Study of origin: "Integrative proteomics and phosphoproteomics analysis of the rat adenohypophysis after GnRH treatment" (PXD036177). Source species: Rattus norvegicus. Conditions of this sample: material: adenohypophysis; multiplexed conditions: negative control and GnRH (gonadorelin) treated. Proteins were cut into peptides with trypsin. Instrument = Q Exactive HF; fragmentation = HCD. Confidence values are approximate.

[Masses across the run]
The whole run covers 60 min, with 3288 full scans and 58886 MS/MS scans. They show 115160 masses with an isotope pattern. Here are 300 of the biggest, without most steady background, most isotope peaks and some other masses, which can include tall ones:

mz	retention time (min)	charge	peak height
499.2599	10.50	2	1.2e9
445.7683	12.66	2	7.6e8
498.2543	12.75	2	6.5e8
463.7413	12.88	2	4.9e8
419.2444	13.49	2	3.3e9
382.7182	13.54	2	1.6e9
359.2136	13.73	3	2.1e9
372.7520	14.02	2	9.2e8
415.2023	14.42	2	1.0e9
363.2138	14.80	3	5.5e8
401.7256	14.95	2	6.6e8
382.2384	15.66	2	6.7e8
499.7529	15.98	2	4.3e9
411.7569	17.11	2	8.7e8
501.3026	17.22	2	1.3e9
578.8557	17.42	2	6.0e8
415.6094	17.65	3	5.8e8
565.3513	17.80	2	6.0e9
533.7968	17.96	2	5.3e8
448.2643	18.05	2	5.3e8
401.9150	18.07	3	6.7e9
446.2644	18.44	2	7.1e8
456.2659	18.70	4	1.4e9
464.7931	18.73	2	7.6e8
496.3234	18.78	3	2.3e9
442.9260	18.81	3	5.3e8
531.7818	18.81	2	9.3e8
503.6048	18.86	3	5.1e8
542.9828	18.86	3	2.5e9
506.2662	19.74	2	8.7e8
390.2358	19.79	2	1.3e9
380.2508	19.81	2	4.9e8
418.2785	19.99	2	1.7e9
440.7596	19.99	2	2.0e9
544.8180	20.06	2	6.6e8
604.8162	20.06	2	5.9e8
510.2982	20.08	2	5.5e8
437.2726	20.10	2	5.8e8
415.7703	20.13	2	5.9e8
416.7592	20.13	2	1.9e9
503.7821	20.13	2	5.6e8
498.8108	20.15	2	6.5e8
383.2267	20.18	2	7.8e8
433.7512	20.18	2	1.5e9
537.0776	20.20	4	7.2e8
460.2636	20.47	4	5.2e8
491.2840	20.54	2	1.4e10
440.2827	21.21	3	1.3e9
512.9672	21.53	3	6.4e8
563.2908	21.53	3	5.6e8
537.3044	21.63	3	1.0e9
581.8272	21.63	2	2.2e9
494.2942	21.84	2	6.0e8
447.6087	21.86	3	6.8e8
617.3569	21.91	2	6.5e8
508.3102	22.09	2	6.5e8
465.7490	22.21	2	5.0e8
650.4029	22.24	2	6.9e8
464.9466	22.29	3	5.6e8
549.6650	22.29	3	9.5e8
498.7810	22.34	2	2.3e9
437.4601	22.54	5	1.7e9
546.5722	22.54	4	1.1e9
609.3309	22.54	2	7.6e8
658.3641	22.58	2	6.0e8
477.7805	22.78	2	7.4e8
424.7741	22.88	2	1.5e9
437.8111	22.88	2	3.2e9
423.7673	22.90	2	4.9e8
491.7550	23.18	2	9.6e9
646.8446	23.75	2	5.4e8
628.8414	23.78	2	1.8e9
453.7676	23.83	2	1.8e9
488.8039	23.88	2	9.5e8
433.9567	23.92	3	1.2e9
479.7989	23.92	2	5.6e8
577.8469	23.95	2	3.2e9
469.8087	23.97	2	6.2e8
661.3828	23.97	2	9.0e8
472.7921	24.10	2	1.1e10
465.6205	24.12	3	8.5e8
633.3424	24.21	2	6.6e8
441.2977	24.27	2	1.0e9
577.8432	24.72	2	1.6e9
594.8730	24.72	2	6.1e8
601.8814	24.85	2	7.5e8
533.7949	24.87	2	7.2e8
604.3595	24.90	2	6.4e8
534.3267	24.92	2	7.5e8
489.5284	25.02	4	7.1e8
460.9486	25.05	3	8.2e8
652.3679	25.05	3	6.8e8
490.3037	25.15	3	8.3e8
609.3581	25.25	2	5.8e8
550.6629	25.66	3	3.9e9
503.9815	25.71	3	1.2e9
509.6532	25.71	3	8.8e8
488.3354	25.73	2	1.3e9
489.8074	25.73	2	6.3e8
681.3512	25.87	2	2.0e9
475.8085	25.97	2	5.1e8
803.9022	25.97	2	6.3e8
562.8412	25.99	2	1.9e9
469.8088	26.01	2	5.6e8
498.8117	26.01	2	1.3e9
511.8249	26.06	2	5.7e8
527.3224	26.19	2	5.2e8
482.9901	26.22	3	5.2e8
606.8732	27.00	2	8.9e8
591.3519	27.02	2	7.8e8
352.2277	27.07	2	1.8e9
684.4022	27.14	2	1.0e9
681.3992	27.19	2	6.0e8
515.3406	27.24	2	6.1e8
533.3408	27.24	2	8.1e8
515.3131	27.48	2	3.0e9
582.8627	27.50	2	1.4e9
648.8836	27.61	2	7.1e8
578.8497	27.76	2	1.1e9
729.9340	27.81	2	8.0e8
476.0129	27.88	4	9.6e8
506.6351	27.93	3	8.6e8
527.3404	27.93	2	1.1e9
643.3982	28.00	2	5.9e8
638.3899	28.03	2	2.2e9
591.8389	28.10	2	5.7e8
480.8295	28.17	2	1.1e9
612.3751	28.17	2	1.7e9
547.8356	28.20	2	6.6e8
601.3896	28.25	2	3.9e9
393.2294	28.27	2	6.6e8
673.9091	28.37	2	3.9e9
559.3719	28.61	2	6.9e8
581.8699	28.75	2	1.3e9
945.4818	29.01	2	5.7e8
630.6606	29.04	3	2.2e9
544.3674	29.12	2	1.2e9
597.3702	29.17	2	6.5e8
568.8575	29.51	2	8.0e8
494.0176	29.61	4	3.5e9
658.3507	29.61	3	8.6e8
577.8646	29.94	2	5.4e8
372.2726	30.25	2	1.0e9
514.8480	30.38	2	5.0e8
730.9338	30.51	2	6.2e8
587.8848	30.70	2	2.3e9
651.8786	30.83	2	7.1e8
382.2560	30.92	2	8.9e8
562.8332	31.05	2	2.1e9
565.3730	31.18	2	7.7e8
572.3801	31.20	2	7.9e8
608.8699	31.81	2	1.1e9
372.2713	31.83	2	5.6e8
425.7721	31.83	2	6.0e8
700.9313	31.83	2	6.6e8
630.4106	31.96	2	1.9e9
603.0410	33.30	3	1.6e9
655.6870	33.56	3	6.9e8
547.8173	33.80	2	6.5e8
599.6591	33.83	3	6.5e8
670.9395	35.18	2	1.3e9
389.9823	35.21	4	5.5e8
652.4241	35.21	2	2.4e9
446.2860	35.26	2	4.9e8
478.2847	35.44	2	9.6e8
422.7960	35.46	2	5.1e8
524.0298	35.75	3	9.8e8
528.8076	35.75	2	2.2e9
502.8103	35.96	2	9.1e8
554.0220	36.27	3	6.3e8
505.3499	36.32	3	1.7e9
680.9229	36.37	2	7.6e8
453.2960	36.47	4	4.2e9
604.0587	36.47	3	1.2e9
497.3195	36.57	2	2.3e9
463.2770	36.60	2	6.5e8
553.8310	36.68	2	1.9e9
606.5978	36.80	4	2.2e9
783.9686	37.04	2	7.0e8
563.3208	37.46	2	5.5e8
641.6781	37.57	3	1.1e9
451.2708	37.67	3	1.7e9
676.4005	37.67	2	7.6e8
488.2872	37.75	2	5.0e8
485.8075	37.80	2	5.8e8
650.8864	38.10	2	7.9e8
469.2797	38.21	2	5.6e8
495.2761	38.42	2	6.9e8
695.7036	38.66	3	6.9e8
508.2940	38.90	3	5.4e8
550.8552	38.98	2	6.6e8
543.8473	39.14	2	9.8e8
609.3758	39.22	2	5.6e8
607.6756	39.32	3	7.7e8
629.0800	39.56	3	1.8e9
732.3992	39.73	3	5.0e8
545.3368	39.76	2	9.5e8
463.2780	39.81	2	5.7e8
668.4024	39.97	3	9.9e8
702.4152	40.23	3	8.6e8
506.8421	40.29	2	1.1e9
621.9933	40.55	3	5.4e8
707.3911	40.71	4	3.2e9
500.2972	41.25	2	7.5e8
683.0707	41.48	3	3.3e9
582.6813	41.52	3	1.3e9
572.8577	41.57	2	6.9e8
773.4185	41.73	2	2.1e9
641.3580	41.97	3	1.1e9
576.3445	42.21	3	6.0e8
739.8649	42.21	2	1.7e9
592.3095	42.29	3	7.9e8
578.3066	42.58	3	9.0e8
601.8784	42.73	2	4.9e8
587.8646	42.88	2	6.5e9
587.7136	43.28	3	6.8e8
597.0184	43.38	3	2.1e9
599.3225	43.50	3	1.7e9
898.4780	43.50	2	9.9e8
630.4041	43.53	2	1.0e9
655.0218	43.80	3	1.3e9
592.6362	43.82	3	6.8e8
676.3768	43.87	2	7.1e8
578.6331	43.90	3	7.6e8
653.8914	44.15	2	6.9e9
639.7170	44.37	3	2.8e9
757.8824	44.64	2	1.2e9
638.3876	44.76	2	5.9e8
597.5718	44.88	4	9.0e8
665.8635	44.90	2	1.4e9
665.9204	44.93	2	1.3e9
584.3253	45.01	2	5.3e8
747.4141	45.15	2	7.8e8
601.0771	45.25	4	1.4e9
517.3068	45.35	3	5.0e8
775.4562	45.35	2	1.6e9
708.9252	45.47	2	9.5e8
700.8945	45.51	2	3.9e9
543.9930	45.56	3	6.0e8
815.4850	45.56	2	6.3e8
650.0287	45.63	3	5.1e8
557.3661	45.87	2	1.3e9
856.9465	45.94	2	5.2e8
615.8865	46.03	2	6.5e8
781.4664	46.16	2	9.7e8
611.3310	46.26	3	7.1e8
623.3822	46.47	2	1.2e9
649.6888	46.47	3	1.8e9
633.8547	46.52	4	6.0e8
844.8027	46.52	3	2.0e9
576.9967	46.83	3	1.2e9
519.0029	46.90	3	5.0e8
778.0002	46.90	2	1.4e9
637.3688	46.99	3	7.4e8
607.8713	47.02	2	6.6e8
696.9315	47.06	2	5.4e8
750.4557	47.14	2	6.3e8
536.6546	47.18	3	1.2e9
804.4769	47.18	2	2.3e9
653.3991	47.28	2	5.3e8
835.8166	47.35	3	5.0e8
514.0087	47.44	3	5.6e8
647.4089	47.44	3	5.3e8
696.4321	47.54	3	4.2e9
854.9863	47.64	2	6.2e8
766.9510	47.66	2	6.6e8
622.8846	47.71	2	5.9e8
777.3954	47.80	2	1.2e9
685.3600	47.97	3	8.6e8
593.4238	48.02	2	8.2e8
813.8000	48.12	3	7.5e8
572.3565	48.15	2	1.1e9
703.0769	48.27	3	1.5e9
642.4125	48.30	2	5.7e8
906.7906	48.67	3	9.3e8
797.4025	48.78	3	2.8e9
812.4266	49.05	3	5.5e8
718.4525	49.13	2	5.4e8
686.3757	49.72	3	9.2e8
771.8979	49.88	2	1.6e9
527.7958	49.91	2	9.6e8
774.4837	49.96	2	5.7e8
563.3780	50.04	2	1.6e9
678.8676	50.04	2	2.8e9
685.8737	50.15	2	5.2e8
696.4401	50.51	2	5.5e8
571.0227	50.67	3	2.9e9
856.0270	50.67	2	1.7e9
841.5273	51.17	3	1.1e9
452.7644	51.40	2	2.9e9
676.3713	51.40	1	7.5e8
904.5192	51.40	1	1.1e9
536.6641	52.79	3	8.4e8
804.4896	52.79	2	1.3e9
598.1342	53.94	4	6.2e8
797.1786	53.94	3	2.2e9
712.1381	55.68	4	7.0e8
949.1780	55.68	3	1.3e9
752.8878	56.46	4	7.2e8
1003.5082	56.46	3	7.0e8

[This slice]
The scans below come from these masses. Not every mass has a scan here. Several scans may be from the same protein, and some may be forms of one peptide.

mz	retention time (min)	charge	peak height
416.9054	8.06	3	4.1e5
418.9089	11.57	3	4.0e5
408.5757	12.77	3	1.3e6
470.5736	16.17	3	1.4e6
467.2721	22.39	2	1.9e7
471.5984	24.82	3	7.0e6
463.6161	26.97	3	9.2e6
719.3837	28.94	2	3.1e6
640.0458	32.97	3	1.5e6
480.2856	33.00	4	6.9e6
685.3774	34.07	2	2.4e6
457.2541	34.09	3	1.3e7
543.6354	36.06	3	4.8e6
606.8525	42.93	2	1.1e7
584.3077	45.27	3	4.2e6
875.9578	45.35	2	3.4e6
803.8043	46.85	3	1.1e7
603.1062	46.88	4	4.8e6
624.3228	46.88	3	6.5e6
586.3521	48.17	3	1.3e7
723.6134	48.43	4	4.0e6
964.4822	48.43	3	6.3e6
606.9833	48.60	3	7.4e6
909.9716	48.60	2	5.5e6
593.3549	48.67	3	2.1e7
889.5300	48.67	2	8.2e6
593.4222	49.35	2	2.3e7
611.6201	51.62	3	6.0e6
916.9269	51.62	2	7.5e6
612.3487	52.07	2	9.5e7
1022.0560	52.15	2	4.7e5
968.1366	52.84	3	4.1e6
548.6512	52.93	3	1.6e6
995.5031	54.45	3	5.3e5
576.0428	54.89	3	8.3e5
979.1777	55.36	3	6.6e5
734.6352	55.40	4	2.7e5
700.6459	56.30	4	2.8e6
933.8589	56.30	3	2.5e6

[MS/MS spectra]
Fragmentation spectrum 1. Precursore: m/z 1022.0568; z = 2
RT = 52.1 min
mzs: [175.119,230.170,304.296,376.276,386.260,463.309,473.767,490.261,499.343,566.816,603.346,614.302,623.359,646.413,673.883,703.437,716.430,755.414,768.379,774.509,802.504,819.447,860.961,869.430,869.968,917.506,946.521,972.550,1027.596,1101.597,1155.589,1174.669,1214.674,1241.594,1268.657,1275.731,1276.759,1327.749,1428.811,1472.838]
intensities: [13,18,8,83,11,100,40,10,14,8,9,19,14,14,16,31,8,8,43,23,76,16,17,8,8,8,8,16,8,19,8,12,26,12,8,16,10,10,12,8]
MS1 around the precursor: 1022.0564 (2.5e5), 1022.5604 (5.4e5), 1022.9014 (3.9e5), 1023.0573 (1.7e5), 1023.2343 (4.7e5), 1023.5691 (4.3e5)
Ranking:
* (tmt)-GVLFGVPGAFTPGC(triox)SK(tmt) - 0.90
Source protein: Peroxiredoxin-5, mitochondrial (Prdx5, Q9R063)
Peak identities: 376.276 (y1), 463.309 (y2), 614.302 (y3), 768.379 (y5), 869.430 (y6), 1241.594 (y10), 386.260 (b2), 499.343 (b3), 646.413 (b4), 703.437 (b5), 802.504 (b6), 1174.669 (b10), 1275.731 (b11), 869.968 (y15-H2O^2), 774.509 (a6), 230.170 (whole tag)

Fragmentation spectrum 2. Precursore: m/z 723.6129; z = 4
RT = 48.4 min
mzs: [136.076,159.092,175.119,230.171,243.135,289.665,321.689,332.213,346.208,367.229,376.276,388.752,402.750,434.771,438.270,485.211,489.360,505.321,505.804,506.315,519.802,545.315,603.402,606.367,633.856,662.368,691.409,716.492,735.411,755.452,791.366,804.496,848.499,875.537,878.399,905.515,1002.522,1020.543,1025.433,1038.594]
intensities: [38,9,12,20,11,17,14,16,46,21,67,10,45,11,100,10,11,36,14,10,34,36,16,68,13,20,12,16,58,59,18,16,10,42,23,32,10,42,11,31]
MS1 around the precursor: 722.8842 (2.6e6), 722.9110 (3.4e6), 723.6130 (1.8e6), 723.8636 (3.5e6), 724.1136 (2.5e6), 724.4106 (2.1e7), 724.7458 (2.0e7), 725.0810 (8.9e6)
Ranking:
* (tmt)-DTVPLLAGGASGQLGNWM(ox)SPDEFQR - 0.90
Source protein: Phosphoenolpyruvate carboxykinase [GTP], mitochondrial (Pck2, F1LQJ7)
Peak identities: 175.119 (y1), 791.366 (y6), 878.399 (y7), 1025.433 (y8), 545.315 (b3), 755.452 (b5), 159.092 (immonium W), 230.171 (whole tag)
Probably co-isolated: (tmt)-HPNILAYIDGLETEK(tmt)/3 at m/z 724.41, with 376.276 (y1), 505.321 (y2), 606.367 (y3), 691.409 (b4), 735.411 (y4), 804.496 (b5), 905.515 (y6), 1020.543 (y7), 1038.594 (b7)

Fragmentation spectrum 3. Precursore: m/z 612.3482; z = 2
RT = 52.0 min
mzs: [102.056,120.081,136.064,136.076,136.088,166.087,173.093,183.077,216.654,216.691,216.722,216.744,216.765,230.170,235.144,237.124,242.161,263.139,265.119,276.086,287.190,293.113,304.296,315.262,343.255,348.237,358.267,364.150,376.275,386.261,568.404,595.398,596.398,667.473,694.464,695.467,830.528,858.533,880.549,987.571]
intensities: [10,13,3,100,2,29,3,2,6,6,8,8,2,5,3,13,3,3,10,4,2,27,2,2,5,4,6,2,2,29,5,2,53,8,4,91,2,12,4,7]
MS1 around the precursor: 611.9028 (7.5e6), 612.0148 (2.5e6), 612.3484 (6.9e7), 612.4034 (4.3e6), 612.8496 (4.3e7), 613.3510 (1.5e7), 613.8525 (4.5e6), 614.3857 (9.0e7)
Ranking:
* (tmt)-GVPLVYEAF - 0.99
Source protein: Phosphoenolpyruvate carboxykinase [GTP], mitochondrial (Pck2, F1LQJ7)
Peak identities: 166.087 (y1), 237.124 (y2), 287.190 (b1), 386.261 (b2), 596.398 (b4), 695.467 (b5), 858.533 (b6), 987.571 (b7), 358.267 (a2), 568.404 (a4), 667.473 (a5), 235.144 (VY-CO internal), 263.139 (VY internal), 265.119 (YE-CO internal), 293.113 (YE internal), 364.150 (YEA internal), 102.056 (immonium E), 120.081 (immonium F), 136.076 (immonium Y), 230.170 (whole tag)

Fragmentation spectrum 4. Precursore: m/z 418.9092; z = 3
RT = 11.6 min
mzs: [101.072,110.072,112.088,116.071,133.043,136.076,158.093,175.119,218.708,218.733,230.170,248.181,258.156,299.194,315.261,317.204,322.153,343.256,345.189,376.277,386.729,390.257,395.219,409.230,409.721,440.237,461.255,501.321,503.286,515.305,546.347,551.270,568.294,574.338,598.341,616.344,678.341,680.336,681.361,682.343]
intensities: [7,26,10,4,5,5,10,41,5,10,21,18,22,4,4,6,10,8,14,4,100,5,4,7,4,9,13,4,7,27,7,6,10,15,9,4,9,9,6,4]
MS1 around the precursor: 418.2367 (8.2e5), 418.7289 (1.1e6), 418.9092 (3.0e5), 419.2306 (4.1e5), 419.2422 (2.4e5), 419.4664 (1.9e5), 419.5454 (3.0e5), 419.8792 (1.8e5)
Ranking:
* (tmt)-SSGLIQHQR - 0.99
Source protein: Zinc finger protein 189 (Zfp189, D3ZRX1)
Peak identities: 175.119 (y1), 440.237 (y3), 568.294 (y4), 317.204 (b1), 461.255 (b3), 574.338 (b4), 158.093 (y1-NH3), 551.270 (y4-NH3), 546.347 (a4), 101.072 (immonium Q), 110.072 (immonium H), 112.088 (immonium R-NH3), 230.170 (whole tag)

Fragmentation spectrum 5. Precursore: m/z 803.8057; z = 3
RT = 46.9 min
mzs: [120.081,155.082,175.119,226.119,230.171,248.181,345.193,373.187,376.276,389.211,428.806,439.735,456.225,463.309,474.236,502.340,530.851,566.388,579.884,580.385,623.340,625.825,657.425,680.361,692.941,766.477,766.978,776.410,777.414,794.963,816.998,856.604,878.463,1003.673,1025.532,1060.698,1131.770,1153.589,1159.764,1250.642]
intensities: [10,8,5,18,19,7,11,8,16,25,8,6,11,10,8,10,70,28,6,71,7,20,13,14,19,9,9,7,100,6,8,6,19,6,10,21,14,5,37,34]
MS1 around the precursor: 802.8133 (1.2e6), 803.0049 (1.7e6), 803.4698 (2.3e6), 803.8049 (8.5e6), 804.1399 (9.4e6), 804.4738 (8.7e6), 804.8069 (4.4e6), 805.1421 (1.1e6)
Ranking:
* (tmt)-K(tmt)GVLFGVPGAFTPGC(cam)SK(tmt) - 0.99
Source protein: Peroxiredoxin-5, mitochondrial (Prdx5, Q9R063)
Peak identities: 376.276 (y1), 463.309 (y2), 623.340 (y3), 680.361 (y4), 777.414 (y5), 389.211 (y5^2), 878.463 (y6), 439.735 (y6^2), 1025.532 (y7), 1153.589 (y9), 1250.642 (y10), 625.825 (y10^2), 856.604 (b4), 428.806 (b4^2), 1003.673 (b5), 502.340 (b5^2), 1060.698 (b6), 530.851 (b6^2), 1159.764 (b7), 580.385 (b7^2), 657.425 (b9^2), 692.941 (b10^2), 766.477 (b11^2), 816.998 (b12^2), 1131.770 (a7), 155.082 (PG internal), 226.119 (PGA internal), 373.187 (PGAF internal), 474.236 (PGAFT internal), 120.081 (immonium F), 230.171 (whole tag), 766.978 (b11^2 M+1)

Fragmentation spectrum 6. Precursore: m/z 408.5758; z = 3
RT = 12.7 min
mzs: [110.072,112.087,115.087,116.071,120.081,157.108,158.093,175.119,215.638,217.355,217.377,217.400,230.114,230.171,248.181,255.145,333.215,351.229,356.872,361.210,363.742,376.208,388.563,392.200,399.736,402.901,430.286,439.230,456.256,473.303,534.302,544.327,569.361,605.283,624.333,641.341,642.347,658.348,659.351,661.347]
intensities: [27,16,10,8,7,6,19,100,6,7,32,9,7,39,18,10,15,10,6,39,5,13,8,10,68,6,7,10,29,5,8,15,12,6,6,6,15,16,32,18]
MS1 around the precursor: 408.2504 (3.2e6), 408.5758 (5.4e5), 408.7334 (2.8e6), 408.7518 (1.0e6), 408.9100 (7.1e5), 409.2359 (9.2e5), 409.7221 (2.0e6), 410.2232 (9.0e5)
Ranking: unknown

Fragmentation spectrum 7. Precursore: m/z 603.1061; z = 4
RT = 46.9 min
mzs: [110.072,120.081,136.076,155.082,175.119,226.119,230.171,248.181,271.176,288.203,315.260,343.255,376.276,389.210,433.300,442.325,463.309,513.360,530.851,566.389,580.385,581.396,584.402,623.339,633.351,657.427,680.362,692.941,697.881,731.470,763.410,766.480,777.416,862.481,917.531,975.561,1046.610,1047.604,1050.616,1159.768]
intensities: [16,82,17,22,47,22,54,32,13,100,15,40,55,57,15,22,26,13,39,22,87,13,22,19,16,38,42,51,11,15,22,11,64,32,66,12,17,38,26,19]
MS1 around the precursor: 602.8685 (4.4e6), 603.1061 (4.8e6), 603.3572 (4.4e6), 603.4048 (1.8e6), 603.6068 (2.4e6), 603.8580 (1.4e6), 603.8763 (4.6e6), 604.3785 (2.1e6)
The same neutral mass as scan 5, at another charge and at about the same time. Shared peaks include scan 5's b10^2, b11^2, y1, y2, y3, y4, y5 and y5^2.
Ranking:
* (tmt)-K(tmt)GVLFGVPGAFTPGC(cam)SK(tmt) - 0.99
Source protein: Peroxiredoxin-5, mitochondrial (Prdx5, Q9R063)
Peak identities: 376.276 (y1), 463.309 (y2), 623.339 (y3), 680.362 (y4), 777.416 (y5), 389.210 (y5^2), 530.851 (b6^2), 1159.768 (b7), 580.385 (b7^2), 657.427 (b9^2), 692.941 (b10^2), 766.480 (b11^2), 155.082 (PG internal), 226.119 (PGA internal), 120.081 (immonium F), 230.171 (whole tag)

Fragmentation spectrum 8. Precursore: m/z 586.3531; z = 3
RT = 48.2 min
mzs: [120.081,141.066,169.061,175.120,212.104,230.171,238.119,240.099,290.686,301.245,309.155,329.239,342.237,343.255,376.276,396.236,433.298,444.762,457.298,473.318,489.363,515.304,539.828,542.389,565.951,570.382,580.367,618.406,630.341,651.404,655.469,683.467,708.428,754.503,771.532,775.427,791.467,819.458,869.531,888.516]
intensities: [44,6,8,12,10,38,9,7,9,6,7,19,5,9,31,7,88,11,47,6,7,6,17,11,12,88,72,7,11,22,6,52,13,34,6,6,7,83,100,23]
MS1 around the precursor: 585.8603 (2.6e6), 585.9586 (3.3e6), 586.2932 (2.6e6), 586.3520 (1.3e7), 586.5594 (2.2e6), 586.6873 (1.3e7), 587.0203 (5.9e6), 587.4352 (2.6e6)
Ranking:
* (tmt)-VQLLADPT(-h2o)GAFGK(tmt) - 0.90
Source protein: Peroxiredoxin-5, mitochondrial (Prdx5, Q9R063)
Peak identities: 376.276 (y1), 433.298 (y2), 580.367 (y3), 290.686 (y3^2), 651.404 (y4), 708.428 (y5), 791.467 (y6), 396.236 (y6^2), 888.516 (y7), 444.762 (y7^2), 329.239 (b1), 457.298 (b2), 570.382 (b3), 683.467 (b4), 754.503 (b5), 869.531 (b6), 301.245 (a1), 542.389 (a3), 655.469 (a4), 141.066 (T(-h2o)G internal), 212.104 (T(-h2o)GA internal), 238.119 (PT(-h2o)G internal), 309.155 (PT(-h2o)GA internal), 120.081 (immonium F), 230.171 (whole tag)

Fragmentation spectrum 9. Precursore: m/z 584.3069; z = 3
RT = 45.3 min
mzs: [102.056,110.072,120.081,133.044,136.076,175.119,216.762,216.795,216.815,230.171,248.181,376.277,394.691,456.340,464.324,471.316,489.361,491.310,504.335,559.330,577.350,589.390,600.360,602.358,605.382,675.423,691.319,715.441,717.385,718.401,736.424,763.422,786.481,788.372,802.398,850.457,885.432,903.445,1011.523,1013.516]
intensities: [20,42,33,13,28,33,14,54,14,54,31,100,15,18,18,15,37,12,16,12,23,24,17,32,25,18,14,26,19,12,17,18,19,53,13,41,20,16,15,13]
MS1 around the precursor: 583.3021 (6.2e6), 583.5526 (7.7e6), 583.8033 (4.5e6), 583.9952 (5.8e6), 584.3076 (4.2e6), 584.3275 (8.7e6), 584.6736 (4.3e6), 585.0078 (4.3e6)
Ranking:
* (tmt)-ELSFSGIPC(cam)EGGLR - 0.90
Source protein: TBC1 domain family, member 13 (Tbc1d13, A0ABK0LAM5)
Peak identities: 175.119 (y1), 691.319 (y6), 788.372 (y7), 394.691 (y7^2), 559.330 (b3), 850.457 (b6), 102.056 (immonium E), 120.081 (immonium F), 133.044 (immonium C(cam)), 230.171 (whole tag)

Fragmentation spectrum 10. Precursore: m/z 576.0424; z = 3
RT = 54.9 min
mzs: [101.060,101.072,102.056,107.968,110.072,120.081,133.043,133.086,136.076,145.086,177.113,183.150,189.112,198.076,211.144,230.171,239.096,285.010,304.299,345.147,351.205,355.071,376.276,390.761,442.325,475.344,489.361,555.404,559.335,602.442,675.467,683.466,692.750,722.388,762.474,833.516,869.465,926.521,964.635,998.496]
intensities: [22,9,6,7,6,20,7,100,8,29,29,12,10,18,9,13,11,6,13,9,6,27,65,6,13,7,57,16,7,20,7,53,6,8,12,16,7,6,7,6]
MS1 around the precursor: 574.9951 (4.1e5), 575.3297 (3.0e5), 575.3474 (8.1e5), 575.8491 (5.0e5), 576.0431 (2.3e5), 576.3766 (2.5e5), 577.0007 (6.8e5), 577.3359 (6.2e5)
Ranking:
* (tmt)-VLLQPLAC(cam)ILK(tmt) - 0.99
Source protein: Integrator complex assembly factor BRAT1 (Brat1, D3ZSM9)
Peak identities: 376.276 (y1), 489.361 (y2), 602.442 (y3), 762.474 (y4), 833.516 (y5), 442.325 (b2), 555.404 (b3), 683.466 (b4), 964.635 (b7), 101.072 (immonium Q), 133.043 (immonium C(cam)), 230.171 (whole tag)

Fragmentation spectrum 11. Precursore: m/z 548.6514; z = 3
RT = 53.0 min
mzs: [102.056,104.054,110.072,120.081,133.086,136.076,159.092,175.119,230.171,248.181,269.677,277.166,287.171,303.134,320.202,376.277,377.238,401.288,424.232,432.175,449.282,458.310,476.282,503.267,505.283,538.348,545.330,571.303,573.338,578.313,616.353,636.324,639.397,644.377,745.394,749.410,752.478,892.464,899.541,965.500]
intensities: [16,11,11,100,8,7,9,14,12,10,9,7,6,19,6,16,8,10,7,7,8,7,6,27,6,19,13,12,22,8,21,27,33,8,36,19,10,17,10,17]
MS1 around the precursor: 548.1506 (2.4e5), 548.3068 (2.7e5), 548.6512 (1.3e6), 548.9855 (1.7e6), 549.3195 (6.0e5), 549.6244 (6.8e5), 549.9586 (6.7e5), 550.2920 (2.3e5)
Ranking:
* (tmt)-DSALEFLTHLIR - 0.99
Source protein: Integrator complex assembly factor BRAT1 (Brat1, D3ZSM9)
Peak identities: 175.119 (y1), 401.288 (y3), 538.348 (y4), 269.677 (y4^2), 639.397 (y5), 320.202 (y5^2), 752.478 (y6), 899.541 (y7), 503.267 (b3), 616.353 (b4), 745.394 (b5), 892.464 (b6), 102.056 (immonium E), 110.072 (immonium H), 120.081 (immonium F), 230.171 (whole tag)

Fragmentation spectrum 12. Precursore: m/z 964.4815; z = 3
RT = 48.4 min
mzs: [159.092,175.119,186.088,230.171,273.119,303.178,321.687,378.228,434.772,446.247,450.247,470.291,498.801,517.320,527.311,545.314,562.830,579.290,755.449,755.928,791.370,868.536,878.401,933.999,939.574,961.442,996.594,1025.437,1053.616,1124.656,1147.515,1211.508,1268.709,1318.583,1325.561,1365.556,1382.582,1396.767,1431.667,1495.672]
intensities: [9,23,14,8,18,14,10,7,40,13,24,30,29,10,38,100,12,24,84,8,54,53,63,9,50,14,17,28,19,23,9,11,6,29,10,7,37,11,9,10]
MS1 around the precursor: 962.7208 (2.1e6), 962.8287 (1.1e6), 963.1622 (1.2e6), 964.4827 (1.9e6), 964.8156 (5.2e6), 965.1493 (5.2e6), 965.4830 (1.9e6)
The same neutral mass as scan 2, in a different charge state and at about the same time. Recurring here: that scan's b3, b5, y1, y6, y7 and y8.
Ranking:
* (tmt)-DTVPLLAGGASGQLGNWM(ox)SPDEFQR - 0.99
Source protein: Phosphoenolpyruvate carboxykinase [GTP], mitochondrial (Pck2, F1LQJ7)
Peak identities: 175.119 (y1), 303.178 (y2), 450.247 (y3), 579.290 (y4), 791.370 (y6), 878.401 (y7), 1025.437 (y8), 1211.508 (y9), 1325.561 (y10), 1382.582 (y11), 1495.672 (y12), 446.247 (b2), 545.314 (b3), 755.449 (b5), 868.536 (b6), 939.574 (b7), 996.594 (b8), 1053.616 (b9), 1124.656 (b10), 1268.709 (b12), 1396.767 (b13), 961.442 (y8-CH4SO), 1147.515 (y9-CH4SO), 1318.583 (y11-CH4SO), 1365.556 (y11-NH3), 1431.667 (y12-CH4SO), 517.320 (a3), 186.088 (GQ internal), 273.119 (SGQ internal), 159.092 (immonium W), 230.171 (whole tag)

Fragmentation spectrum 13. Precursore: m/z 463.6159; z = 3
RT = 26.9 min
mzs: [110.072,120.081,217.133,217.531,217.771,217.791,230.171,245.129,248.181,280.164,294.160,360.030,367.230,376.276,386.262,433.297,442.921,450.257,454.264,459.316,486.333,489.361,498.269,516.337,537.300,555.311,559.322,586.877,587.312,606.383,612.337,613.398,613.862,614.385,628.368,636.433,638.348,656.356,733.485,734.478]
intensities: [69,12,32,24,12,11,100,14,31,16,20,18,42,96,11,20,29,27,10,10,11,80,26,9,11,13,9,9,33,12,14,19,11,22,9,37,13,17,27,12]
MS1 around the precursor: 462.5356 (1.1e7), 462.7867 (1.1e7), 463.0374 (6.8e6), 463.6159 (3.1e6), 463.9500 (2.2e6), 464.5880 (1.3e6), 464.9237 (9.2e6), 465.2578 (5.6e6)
Ranking:
* (tmt)-HSTTPFLK(tmt) - 0.99
Source protein: Asparagine synthetase [glutamine-hydrolyzing] (Asns, P49088)
Peak identities: 376.276 (y1), 489.361 (y2), 636.433 (y3), 733.485 (y4), 367.230 (b1), 454.264 (b2), 555.311 (b3), 656.356 (b4), 537.300 (b3-H2O), 638.348 (b4-H2O), 628.368 (a4), 217.133 (PF-CO internal), 245.129 (PF internal), 110.072 (immonium H), 120.081 (immonium F), 230.171 (whole tag)

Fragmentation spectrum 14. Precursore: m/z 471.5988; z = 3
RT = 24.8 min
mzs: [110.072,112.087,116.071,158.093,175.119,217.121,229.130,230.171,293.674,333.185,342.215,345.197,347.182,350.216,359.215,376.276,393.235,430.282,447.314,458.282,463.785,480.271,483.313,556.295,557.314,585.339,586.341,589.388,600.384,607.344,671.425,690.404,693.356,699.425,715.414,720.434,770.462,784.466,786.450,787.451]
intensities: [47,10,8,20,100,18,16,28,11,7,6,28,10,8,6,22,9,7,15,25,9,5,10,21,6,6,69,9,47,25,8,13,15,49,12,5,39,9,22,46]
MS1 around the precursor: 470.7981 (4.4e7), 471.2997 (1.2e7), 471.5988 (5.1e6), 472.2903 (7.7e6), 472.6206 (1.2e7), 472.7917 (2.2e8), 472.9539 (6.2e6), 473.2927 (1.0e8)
Ranking:
* (tmt)-YYHIC(cam)AK(tmt) - 0.99
Source protein: DNA methyltransferase 1-associated protein 1 (Dmap1, F7FQE3)
Peak identities: 376.276 (y1), 447.314 (y2), 607.344 (y3), 720.434 (y4), 393.235 (b1), 556.295 (b2), 693.356 (b3), 347.182 (b3^2), 430.282 (y2-NH3), 110.072 (immonium H), 230.171 (whole tag)

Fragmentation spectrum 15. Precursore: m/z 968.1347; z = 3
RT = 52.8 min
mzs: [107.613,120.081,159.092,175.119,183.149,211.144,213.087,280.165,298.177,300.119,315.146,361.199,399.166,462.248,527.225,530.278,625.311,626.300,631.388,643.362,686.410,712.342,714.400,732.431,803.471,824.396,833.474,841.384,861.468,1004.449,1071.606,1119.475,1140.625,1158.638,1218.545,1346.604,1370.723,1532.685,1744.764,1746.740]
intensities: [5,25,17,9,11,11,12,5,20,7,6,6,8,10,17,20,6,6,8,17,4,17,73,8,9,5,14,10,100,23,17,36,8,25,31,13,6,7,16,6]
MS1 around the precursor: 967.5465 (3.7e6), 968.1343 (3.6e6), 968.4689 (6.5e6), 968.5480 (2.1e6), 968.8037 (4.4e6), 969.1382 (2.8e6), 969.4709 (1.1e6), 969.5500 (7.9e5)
Ranking:
* (tmt)-GQDLAFPLSPDWQVDYESYTWR - 0.99
Source protein: Elongation factor 1-gamma (Eef1g, Q68FR6)
Peak identities: 175.119 (y1), 361.199 (y2), 462.248 (y3), 625.311 (y4), 712.342 (y5), 841.384 (y6), 1004.449 (y7), 1119.475 (y8), 1218.545 (y9), 1346.604 (y10), 1532.685 (y11), 1744.764 (y13), 530.278 (b3), 643.362 (b4), 714.400 (b5), 861.468 (b6), 1071.606 (b8), 1158.638 (b9), 1370.723 (b11), 1140.625 (b9-H2O), 833.474 (a6), 183.149 (PL-CO internal), 211.144 (PL internal), 213.087 (PD internal), 280.165 (PLS-H2O internal), 298.177 (PLS internal), 300.119 (SPD internal), 315.146 (WQ internal), 399.166 (PDW internal), 527.225 (PDWQ internal), 120.081 (immonium F), 159.092 (immonium W)

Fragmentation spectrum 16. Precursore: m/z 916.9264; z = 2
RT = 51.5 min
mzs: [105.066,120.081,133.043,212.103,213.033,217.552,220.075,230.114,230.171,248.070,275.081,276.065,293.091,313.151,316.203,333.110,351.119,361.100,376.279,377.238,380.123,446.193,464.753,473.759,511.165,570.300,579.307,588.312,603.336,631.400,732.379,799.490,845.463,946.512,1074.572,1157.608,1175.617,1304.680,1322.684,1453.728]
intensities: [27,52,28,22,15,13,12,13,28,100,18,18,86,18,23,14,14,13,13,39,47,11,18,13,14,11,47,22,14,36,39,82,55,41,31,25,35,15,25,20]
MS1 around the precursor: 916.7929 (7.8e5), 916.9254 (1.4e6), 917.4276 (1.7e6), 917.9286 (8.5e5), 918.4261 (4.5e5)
Ranking:
* (tmt)-FPEELTQTFMSC(cam)N - 0.99
Source protein: Elongation factor 1-gamma (Eef1g, Q68FR6)
Peak identities: 293.091 (y2), 380.123 (y3), 511.165 (y4), 377.238 (b1), 603.336 (b3), 732.379 (b4), 845.463 (b5), 946.512 (b6), 1074.572 (b7), 1175.617 (b8), 1322.684 (b9), 1453.728 (b10), 275.081 (y2-H2O), 276.065 (y2-NH3), 1157.608 (b8-H2O), 1304.680 (b9-H2O), 212.103 (TQ-H2O internal), 220.075 (SC(cam)-CO internal), 230.114 (TQ internal), 248.070 (SC(cam) internal), 120.081 (immonium F), 133.043 (immonium C(cam)), 230.171 (whole tag)

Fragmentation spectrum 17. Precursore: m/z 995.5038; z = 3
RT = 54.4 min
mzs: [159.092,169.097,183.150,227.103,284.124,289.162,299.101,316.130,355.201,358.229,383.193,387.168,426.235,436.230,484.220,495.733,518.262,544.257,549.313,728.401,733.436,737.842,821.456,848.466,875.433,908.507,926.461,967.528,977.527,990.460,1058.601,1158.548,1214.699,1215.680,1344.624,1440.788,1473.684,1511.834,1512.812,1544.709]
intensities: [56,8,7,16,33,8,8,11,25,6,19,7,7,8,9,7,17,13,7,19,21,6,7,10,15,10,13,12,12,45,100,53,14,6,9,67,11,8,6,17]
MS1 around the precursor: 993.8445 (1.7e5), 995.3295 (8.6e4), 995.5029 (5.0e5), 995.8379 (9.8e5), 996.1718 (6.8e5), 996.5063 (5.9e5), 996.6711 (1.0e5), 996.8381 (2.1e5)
Ranking:
* (tmt)-QC(cam)PIM(ox)DPAWEAPEGVPIDAIIFGGR - 0.99
Source protein: Phosphoenolpyruvate carboxykinase [GTP], mitochondrial (Pck2, F1LQJ7)
Peak identities: 289.162 (y3), 436.230 (y4), 549.313 (y5), 733.436 (y7), 848.466 (y8), 1058.601 (y10), 1214.699 (y12), 1440.788 (y14), 1511.834 (y15), 358.229 (b1), 518.262 (b2), 728.401 (b4), 875.433 (b5), 990.460 (b6), 1158.548 (b8), 1344.624 (b9), 1473.684 (b10), 1544.709 (b11), 926.461 (b6-CH4SO), 169.097 (PA internal), 227.103 (PE internal), 284.124 (DPA internal), 316.130 (WE internal), 383.193 (PEGV internal), 387.168 (AWE internal), 484.220 (PAWE internal), 159.092 (immonium W)

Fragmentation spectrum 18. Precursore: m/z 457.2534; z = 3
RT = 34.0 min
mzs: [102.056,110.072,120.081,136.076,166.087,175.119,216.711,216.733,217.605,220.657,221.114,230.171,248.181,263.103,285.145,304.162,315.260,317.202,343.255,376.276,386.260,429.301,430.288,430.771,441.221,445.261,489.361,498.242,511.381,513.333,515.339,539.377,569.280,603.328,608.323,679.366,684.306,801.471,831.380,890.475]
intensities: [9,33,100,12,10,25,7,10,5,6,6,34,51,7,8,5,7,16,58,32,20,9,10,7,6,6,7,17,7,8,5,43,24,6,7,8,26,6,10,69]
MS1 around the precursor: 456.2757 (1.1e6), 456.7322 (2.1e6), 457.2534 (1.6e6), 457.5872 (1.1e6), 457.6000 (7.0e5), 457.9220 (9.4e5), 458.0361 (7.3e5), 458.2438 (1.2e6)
Ranking:
* (tmt)-IPVFDAGHER - 0.99
Source protein: DNA methyltransferase 1-associated protein 1 (Dmap1, F7FQE3)
Peak identities: 175.119 (y1), 304.162 (y2), 441.221 (y3), 221.114 (y3^2), 498.242 (y4), 569.280 (y5), 285.145 (y5^2), 684.306 (y6), 831.380 (y7), 343.255 (b1), 539.377 (b3), 801.471 (b5), 315.260 (a1), 511.381 (a3), 263.103 (FD internal), 102.056 (immonium E), 110.072 (immonium H), 120.081 (immonium F), 230.171 (whole tag)

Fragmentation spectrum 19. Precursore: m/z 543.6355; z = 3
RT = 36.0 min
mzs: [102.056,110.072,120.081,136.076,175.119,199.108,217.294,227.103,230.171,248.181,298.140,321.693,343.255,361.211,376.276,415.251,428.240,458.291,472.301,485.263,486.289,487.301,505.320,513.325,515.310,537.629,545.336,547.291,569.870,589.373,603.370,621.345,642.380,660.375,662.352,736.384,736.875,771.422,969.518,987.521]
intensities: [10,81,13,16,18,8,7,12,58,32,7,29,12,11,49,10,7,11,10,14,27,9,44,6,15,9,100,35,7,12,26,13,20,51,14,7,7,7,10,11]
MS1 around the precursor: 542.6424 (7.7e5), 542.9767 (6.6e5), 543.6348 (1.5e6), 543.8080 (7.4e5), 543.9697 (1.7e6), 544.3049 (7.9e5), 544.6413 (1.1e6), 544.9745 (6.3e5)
Ranking:
* (tmt)-MWIPTEHEK(tmt) - 0.99
Source protein: Dedicator of cytokinesis protein 4 (Dock4, A0A8I5ZNR8)
Peak identities: 376.276 (y1), 505.320 (y2), 642.380 (y3), 321.693 (y3^2), 771.422 (y4), 969.518 (y6), 485.263 (y6^2), 361.211 (b1), 547.291 (b2), 660.375 (b3), 987.521 (b6), 537.629 (precursor-H2O^3), 199.108 (PT internal), 102.056 (immonium E), 110.072 (immonium H), 230.171 (whole tag)

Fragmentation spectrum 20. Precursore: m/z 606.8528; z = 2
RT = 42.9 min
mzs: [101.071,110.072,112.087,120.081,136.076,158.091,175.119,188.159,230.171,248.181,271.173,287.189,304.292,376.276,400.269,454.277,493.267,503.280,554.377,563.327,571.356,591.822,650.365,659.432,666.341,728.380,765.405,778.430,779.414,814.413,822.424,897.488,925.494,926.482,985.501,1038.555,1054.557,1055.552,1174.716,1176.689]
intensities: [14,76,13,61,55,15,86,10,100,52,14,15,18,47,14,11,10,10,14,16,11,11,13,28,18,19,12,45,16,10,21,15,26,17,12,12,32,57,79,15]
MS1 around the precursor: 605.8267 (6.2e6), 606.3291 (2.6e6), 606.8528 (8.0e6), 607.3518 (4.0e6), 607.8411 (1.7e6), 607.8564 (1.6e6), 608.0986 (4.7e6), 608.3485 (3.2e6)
Ranking:
* (tmt)-GLYSQFLR - 0.99
Source protein: TBC1 domain family, member 13 (Tbc1d13, A0ABK0LAM5)
Peak identities: 175.119 (y1), 563.327 (y4), 287.189 (b1), 400.269 (b2), 650.365 (b4), 778.430 (b5), 925.494 (b6), 158.091 (y1-NH3), 271.173 (y2-NH3), 101.071 (immonium Q), 112.087 (immonium R-NH3), 120.081 (immonium F), 136.076 (immonium Y), 230.171 (whole tag)

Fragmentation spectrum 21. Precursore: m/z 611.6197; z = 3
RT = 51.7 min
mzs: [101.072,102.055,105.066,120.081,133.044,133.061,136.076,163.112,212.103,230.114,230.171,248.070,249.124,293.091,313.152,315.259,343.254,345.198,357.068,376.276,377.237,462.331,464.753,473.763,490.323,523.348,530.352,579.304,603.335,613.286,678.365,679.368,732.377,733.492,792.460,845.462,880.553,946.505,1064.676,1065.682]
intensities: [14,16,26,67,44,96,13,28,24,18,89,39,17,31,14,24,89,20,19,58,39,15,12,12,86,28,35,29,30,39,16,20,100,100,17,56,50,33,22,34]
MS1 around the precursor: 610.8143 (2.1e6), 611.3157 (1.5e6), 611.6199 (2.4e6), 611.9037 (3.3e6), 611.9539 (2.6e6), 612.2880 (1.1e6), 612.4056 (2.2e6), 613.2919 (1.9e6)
Same neutral mass as scan 16, at another charge and at about the same time. Recurring here: that scan's b1, b3, b4, b5, b6 and y2.
Ranking:
* (tmt)-FPEELTQTFMSC(cam)N - 0.99
Source protein: Elongation factor 1-gamma (Eef1g, Q68FR6)
Peak identities: 133.061 (y1), 293.091 (y2), 377.237 (b1), 603.335 (b3), 732.377 (b4), 845.462 (b5), 946.505 (b6), 101.072 (immonium Q), 102.055 (immonium E), 120.081 (immonium F), 133.044 (immonium C(cam)), 230.171 (whole tag)

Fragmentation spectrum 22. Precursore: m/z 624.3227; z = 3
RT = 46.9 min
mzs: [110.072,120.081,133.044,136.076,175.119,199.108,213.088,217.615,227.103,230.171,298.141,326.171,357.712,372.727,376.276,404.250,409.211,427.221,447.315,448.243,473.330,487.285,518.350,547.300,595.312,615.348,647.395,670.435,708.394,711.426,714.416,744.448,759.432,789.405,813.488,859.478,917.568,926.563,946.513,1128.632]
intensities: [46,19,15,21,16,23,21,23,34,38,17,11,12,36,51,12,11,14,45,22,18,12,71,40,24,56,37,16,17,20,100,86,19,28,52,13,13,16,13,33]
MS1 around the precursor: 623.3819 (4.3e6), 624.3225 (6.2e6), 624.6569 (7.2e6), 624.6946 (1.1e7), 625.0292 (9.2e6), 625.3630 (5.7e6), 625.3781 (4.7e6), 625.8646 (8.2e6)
Ranking:
* (tmt)-W(diox)FLTC(cam)INQPQFR - 0.40
Source protein: Elongation factor 1-gamma (Eef1g, Q68FR6), if the peptide is right
Peak identities: 175.119 (y1), 547.300 (y4), 789.405 (y6), 448.243 (b1), 595.312 (b2), 708.394 (b3), 120.081 (immonium F), 133.044 (immonium C(cam)), 230.171 (whole tag)

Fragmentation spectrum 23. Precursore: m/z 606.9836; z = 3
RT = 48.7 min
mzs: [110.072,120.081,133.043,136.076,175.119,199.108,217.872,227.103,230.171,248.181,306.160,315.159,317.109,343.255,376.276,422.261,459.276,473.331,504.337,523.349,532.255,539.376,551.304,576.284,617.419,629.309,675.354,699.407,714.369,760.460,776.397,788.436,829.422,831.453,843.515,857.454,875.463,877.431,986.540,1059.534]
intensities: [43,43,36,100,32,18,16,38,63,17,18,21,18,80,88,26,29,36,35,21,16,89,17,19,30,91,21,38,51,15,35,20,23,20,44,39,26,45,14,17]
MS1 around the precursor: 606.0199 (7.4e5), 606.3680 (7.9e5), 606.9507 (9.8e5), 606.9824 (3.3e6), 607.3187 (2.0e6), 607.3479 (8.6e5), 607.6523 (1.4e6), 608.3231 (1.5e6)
Ranking:
* (tmt)-FSSYYLSLPPEMR - 0.99
Source protein: Asparagine synthetase [glutamine-hydrolyzing] (Asns, P49088)
Peak identities: 175.119 (y1), 306.160 (y2), 532.255 (y4), 629.309 (y5), 315.159 (y5^2), 829.422 (y7), 551.304 (b3), 714.369 (b4), 877.431 (b5), 1059.534 (b7-H2O), 120.081 (immonium F), 136.076 (immonium Y), 230.171 (whole tag)

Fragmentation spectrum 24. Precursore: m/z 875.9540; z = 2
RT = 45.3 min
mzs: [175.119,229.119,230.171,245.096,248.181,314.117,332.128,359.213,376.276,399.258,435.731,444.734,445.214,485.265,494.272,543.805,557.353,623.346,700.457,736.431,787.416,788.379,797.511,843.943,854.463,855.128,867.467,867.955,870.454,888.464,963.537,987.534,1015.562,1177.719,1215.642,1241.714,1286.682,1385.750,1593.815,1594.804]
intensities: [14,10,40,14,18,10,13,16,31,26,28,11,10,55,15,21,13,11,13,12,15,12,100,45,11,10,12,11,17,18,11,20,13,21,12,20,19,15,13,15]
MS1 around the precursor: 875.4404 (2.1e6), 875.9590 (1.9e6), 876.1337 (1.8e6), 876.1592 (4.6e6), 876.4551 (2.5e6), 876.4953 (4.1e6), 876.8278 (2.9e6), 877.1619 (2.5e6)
Ranking:
* (tmt)-ELSFSGIPC(cam)EGGLR - 0.60
Source protein: TBC1 domain family, member 13 (Tbc1d13, A0ABK0LAM5), if the peptide is right
Peak identities: 175.119 (y1), 788.379 (y7), 359.213 (b1), 963.537 (b7), 230.171 (whole tag)
Probably co-isolated: (tmt)-GTEAAGATVVEAVPM(ox)SLPPQVK(tmt)/3 at m/z 876.16, with 376.276 (y1), 700.457 (y4), 787.416 (b7), 797.511 (y5), 888.464 (b8), 987.534 (b9), 1215.642 (b11), 1241.714 (y9), 1286.682 (b12), 1385.750 (b13)

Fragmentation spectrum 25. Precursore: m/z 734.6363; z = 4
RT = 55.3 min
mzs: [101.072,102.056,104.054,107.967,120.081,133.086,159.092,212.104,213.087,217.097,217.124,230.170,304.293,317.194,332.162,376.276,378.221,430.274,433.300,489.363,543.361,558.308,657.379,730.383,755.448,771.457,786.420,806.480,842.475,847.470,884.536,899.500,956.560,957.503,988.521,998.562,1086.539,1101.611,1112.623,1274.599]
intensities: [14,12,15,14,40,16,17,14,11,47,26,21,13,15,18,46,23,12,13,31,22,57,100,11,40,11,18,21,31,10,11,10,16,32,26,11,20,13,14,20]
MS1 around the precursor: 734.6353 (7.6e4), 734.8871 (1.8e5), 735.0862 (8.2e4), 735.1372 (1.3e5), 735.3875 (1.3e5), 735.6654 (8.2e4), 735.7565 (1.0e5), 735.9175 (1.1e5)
Ranking:
* (tmt)-EAQVPYALQTFAIGMEDSPDLLAAR - 0.99
Source protein: Asparagine synthetase [glutamine-hydrolyzing] (Asns, P49088)
Peak identities: 317.194 (y3), 430.274 (y4), 543.361 (y5), 755.448 (y7), 378.221 (y7^2), 842.475 (y8), 957.503 (y9), 1086.539 (y10), 1274.599 (y12), 558.308 (b3), 657.379 (b4), 988.521 (b7), 1101.611 (b8), 899.500 (b6-H2O), 730.383 (precursor-NH3^4), 213.087 (PD internal), 332.162 (PYA internal), 101.072 (immonium Q), 102.056 (immonium E), 104.054 (immonium M), 120.081 (immonium F), 230.170 (whole tag)

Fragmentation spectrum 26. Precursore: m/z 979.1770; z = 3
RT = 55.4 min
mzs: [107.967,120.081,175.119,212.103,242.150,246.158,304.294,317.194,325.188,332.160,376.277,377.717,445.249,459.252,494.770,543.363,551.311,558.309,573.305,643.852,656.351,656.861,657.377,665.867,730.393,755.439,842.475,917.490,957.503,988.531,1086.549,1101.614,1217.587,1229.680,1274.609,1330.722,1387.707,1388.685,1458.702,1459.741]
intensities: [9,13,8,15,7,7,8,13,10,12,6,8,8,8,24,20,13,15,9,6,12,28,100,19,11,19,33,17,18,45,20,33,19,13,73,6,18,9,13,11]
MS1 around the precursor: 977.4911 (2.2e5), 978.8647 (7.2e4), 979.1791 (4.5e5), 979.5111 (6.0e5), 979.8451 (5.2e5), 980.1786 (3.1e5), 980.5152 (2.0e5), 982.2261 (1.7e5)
Same neutral mass as scan 25, in a different charge state and at about the same time. The peaks in common include scan 25's b8, y3, y5, y7, y8, y9, y10 and y12.
Ranking:
* (tmt)-EAQVPYALQTFAIGMEDSPDLLAAR - 0.99
Source protein: Asparagine synthetase [glutamine-hydrolyzing] (Asns, P49088)
Peak identities: 175.119 (y1), 246.158 (y2), 317.194 (y3), 543.363 (y5), 755.439 (y7), 842.475 (y8), 957.503 (y9), 1086.549 (y10), 1217.587 (y11), 1274.609 (y12), 1387.707 (y13), 558.309 (b3), 657.377 (b4), 917.490 (b6), 988.531 (b7), 1101.614 (b8), 1229.680 (b9), 1330.722 (b10), 242.150 (LQ internal), 325.188 (QVP internal), 332.160 (PYA internal), 445.249 (PYAL internal), 573.305 (PYALQ internal), 120.081 (immonium F)

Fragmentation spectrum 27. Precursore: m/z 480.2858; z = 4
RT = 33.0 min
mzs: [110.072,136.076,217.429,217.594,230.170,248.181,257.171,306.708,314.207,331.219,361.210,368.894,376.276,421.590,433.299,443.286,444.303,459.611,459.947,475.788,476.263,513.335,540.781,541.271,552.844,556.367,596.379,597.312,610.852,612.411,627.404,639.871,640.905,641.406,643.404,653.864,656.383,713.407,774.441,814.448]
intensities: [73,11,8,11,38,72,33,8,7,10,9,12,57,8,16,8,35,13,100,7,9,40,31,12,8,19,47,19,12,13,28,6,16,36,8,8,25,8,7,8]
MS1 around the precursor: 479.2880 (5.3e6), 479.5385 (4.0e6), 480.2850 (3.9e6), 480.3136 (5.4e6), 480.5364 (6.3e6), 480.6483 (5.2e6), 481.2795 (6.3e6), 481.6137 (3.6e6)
Ranking:
* (tmt)-TLPDGTHELIVHK(tmt) - 0.99
Source protein: Dedicator of cytokinesis protein 4 (Dock4, A0A8I5ZNR8)
Peak identities: 376.276 (y1), 513.335 (y2), 257.171 (y2^2), 612.411 (y3), 306.708 (y3^2), 552.844 (y7^2), 368.894 (y7^3), 421.590 (y9^3), 331.219 (b1), 444.303 (b2), 656.383 (b4), 713.407 (b5), 814.448 (b6), 476.263 (b7^2), 540.781 (b8^2), 597.312 (b9^2), 653.864 (b10^2), 475.788 (precursor-H2O^4), 110.072 (immonium H), 230.170 (whole tag)

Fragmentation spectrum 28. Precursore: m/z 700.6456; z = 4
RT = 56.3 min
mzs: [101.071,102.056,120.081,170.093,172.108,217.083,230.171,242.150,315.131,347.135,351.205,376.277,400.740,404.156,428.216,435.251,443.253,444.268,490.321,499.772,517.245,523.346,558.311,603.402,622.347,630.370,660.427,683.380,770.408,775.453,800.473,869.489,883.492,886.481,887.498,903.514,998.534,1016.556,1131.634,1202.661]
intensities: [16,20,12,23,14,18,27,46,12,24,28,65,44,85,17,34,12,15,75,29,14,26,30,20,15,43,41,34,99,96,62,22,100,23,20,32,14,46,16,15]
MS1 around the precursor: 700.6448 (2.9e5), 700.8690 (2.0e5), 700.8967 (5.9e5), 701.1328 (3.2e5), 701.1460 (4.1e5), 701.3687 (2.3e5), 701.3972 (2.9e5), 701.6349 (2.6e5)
Ranking:
* (tmt)-ASELAVSEVAGLLQADLQN(deam)GLNK(tmt) - 0.99
Source protein: Calcium-transporting ATPase type 2C member 1 (Atp2c1, Q64566)
Peak identities: 376.277 (y1), 490.321 (y2), 603.402 (y3), 660.427 (y4), 775.453 (y5), 903.514 (y6), 1131.634 (y8), 1202.661 (y9), 630.370 (b4), 800.473 (b6), 887.498 (b7), 1016.556 (b8), 886.481 (y6-NH3), 869.489 (b7-H2O), 998.534 (b8-H2O), 217.083 (SE internal), 242.150 (LQ internal), 315.131 (QAD internal), 428.216 (LQAD internal), 101.071 (immonium Q), 102.056 (immonium E), 230.171 (whole tag)

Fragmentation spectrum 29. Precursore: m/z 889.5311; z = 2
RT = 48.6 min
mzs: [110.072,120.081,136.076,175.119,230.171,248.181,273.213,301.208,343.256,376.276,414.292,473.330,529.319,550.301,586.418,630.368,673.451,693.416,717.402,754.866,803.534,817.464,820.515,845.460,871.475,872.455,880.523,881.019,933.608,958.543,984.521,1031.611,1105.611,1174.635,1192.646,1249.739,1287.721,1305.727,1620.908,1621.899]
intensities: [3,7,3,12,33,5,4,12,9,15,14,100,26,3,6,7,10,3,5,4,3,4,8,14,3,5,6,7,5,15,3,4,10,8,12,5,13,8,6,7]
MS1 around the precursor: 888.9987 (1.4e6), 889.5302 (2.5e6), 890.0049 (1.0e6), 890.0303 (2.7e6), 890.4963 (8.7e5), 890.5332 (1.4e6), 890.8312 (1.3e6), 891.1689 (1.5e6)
Ranking:
* (tmt)-AIDTSQLFSIPK(tmt) - 0.99
Source protein: Phosphoenolpyruvate carboxykinase [GTP], mitochondrial (Pck2, F1LQJ7)
Peak identities: 376.276 (y1), 473.330 (y2), 586.418 (y3), 673.451 (y4), 820.515 (y5), 933.608 (y6), 1249.739 (y9), 301.208 (b1), 414.292 (b2), 529.319 (b3), 630.368 (b4), 717.402 (b5), 845.460 (b6), 958.543 (b7), 1105.611 (b8), 1192.646 (b9), 1305.727 (b10), 1174.635 (b9-H2O), 1287.721 (b10-H2O), 273.213 (a1), 817.464 (a6), 880.523 (precursor-H2O^2), 881.019 (precursor-NH3^2), 120.081 (immonium F), 230.171 (whole tag)

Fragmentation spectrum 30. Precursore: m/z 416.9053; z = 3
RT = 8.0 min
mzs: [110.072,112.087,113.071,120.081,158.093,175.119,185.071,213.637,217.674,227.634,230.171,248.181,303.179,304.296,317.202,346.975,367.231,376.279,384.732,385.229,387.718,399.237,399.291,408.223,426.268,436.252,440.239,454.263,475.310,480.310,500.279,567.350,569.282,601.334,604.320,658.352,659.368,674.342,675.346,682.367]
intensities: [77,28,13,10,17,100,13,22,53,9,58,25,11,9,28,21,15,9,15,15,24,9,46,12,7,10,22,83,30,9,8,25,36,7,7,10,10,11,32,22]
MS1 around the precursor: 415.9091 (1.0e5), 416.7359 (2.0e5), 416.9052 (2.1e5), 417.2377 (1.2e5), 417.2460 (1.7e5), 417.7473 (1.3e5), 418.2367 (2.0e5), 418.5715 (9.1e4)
Ranking:
* (tmt)-SHLIEHQR - 0.99
Source protein: Zinc finger protein 189 (Zfp189, D3ZRX1)
Peak identities: 175.119 (y1), 303.179 (y2), 440.239 (y3), 569.282 (y4), 682.367 (y5), 317.202 (b1), 454.263 (b2), 227.634 (b2^2), 567.350 (b3), 158.093 (y1-NH3), 436.252 (b2-H2O), 426.268 (a2), 110.072 (immonium H), 112.087 (immonium R-NH3), 230.171 (whole tag)

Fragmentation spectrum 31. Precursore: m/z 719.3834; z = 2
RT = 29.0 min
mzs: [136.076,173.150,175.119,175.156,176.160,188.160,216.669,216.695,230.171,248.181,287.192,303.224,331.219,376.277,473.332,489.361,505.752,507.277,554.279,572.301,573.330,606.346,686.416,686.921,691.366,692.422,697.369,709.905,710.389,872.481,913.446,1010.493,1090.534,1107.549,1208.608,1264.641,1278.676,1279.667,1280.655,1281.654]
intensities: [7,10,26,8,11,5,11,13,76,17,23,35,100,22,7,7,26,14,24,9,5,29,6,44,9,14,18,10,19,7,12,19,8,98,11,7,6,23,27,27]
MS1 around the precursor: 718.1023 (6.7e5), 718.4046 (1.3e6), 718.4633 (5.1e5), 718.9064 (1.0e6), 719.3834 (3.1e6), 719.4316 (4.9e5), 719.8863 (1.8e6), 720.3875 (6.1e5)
Ranking:
* (tmt)-TPPPYSVYER - 0.99
Source protein: Dedicator of cytokinesis protein 4 (Dock4, A0A8I5ZNR8)
Peak identities: 175.119 (y1), 913.446 (y7), 1010.493 (y8), 505.752 (y8^2), 1107.549 (y9), 554.279 (y9^2), 331.219 (b1), 872.481 (b6), 303.224 (a1), 136.076 (immonium Y), 230.171 (whole tag)

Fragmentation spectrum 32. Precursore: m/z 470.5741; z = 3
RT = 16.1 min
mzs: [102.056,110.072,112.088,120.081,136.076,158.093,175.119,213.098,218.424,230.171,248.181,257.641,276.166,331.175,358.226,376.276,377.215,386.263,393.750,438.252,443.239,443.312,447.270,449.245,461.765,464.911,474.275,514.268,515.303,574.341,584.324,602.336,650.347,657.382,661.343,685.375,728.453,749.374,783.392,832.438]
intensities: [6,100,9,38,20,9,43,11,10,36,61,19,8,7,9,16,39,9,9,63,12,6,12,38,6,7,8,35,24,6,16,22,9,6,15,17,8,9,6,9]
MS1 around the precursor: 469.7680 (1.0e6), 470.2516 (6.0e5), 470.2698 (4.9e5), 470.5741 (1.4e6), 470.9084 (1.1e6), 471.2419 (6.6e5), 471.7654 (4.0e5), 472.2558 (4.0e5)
Ranking:
* (tmt)-VGESM(ox)FHTTR - 0.99
Source protein: NADH dehydrogenase [ubiquinone] 1 alpha subcomplex subunit 13 (Yjefn3, A0ABK0LD16)
Peak identities: 175.119 (y1), 276.166 (y2), 377.215 (y3), 257.641 (y4^2), 661.343 (y5), 331.175 (y5^2), 386.263 (b2), 515.303 (b3), 602.336 (b4), 749.374 (b5), 158.093 (y1-NH3), 584.324 (b4-H2O), 685.375 (b5-CH4SO), 832.438 (b6-CH4SO), 574.341 (a4), 102.056 (immonium E), 110.072 (immonium H), 112.088 (immonium R-NH3), 120.081 (immonium F), 230.171 (whole tag)

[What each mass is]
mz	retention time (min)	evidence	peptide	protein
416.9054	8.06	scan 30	(tmt)-SHLIEHQR	Zfp189
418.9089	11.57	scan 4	(tmt)-SSGLIQHQR	Zfp189
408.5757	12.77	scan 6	unknown	-
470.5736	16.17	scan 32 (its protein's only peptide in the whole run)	(tmt)-VGESM(ox)FHTTR	Yjefn3 (rests on one peptide)
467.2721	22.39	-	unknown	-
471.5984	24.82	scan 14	(tmt)-YYHIC(cam)AK(tmt)	Dmap1
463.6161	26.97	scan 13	(tmt)-HSTTPFLK(tmt)	Asns
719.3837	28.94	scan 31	(tmt)-TPPPYSVYER	Dock4
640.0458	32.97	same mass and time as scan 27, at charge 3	(tmt)-TLPDGTHELIVHK(tmt)	Dock4
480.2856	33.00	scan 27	(tmt)-TLPDGTHELIVHK(tmt)	Dock4
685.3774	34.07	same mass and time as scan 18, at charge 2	(tmt)-IPVFDAGHER	Dmap1
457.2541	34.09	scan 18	(tmt)-IPVFDAGHER	Dmap1
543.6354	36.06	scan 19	(tmt)-MWIPTEHEK(tmt)	Dock4
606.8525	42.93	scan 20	(tmt)-GLYSQFLR	Tbc1d13
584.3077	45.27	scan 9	(tmt)-ELSFSGIPC(cam)EGGLR	Tbc1d13
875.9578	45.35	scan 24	(tmt)-ELSFSGIPC(cam)EGGLR (uncertain)	Tbc1d13, if the peptide is right
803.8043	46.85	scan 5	(tmt)-K(tmt)GVLFGVPGAFTPGC(cam)SK(tmt)	Prdx5
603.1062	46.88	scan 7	(tmt)-K(tmt)GVLFGVPGAFTPGC(cam)SK(tmt)	Prdx5
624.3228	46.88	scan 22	(tmt)-W(diox)FLTC(cam)INQPQFR (only a guess)	Eef1g, if the peptide is right
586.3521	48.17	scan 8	(tmt)-VQLLADPT(-h2o)GAFGK(tmt)	Prdx5
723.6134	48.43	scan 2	(tmt)-DTVPLLAGGASGQLGNWM(ox)SPDEFQR	Pck2
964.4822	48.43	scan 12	(tmt)-DTVPLLAGGASGQLGNWM(ox)SPDEFQR	Pck2
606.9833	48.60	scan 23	(tmt)-FSSYYLSLPPEMR	Asns
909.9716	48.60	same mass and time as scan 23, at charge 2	(tmt)-FSSYYLSLPPEMR	Asns
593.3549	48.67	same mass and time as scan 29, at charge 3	(tmt)-AIDTSQLFSIPK(tmt)	Pck2
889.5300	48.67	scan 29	(tmt)-AIDTSQLFSIPK(tmt)	Pck2
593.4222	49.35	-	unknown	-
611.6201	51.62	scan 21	(tmt)-FPEELTQTFMSC(cam)N	Eef1g
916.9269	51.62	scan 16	(tmt)-FPEELTQTFMSC(cam)N	Eef1g
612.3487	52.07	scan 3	(tmt)-GVPLVYEAF	Pck2
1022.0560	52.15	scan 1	(tmt)-GVLFGVPGAFTPGC(triox)SK(tmt)	Prdx5
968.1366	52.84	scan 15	(tmt)-GQDLAFPLSPDWQVDYESYTWR	Eef1g
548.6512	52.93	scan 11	(tmt)-DSALEFLTHLIR	Brat1
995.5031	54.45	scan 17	(tmt)-QC(cam)PIM(ox)DPAWEAPEGVPIDAIIFGGR	Pck2
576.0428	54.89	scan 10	(tmt)-VLLQPLAC(cam)ILK(tmt)	Brat1
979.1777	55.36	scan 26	(tmt)-EAQVPYALQTFAIGMEDSPDLLAAR	Asns
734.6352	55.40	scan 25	(tmt)-EAQVPYALQTFAIGMEDSPDLLAAR	Asns
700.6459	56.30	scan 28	(tmt)-ASELAVSEVAGLLQADLQN(deam)GLNK(tmt)	Atp2c1
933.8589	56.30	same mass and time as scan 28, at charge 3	(tmt)-ASELAVSEVAGLLQADLQN(deam)GLNK(tmt)	Atp2c1

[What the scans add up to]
- Scans 1, 5, 7 and 8: 3 peptides of Peroxiredoxin-5, mitochondrial (Prdx5, Q9R063). These scans cover residues 85-101 and 146-158 of its 213 residues.
- Scans 2, 3, 12, 17 and 29: 4 peptides of Phosphoenolpyruvate carboxykinase [GTP], mitochondrial (Pck2, F1LQJ7). These scans cover residues 145-169, 457-481, 485-493 and 616-627 of its 667 residues.
- Scans 4 and 30: 2 peptides of Zinc finger protein 189 (Zfp189, D3ZRX1). These scans cover residues 255-262 and 394-402 of its 608 residues.
- Scans 9 and 20: 2 peptides of TBC1 domain family, member 13 (Tbc1d13, A0ABK0LAM5). These scans cover residues 89-102 and 129-136 of its 461 residues. Scan 24 may belong here too.
- Scans 10 and 11: 2 peptides of Integrator complex assembly factor BRAT1 (Brat1, D3ZSM9). These scans cover residues 319-329 and 518-529 of its 816 residues.
- Scans 13, 23, 25 and 26: 3 peptides of Asparagine synthetase [glutamine-hydrolyzing] (Asns, P49088). These scans cover residues 169-176, 276-300 and 425-437 of its 561 residues.
- Scans 14 and 18: 2 peptides of DNA methyltransferase 1-associated protein 1 (Dmap1, F7FQE3). These scans cover residues 195-201 and 215-224 of its 468 residues.
- Scans 15, 16 and 21: 2 peptides of Elongation factor 1-gamma (Eef1g, Q68FR6). These scans cover residues 328-340 and 379-400 of its 437 residues. Scan 22 may belong here too.
- Scans 19, 27 and 31: 3 peptides of Dedicator of cytokinesis protein 4 (Dock4, A0A8I5ZNR8). These scans cover residues 1-9, 517-529 and 1911-1920 of its 1978 residues.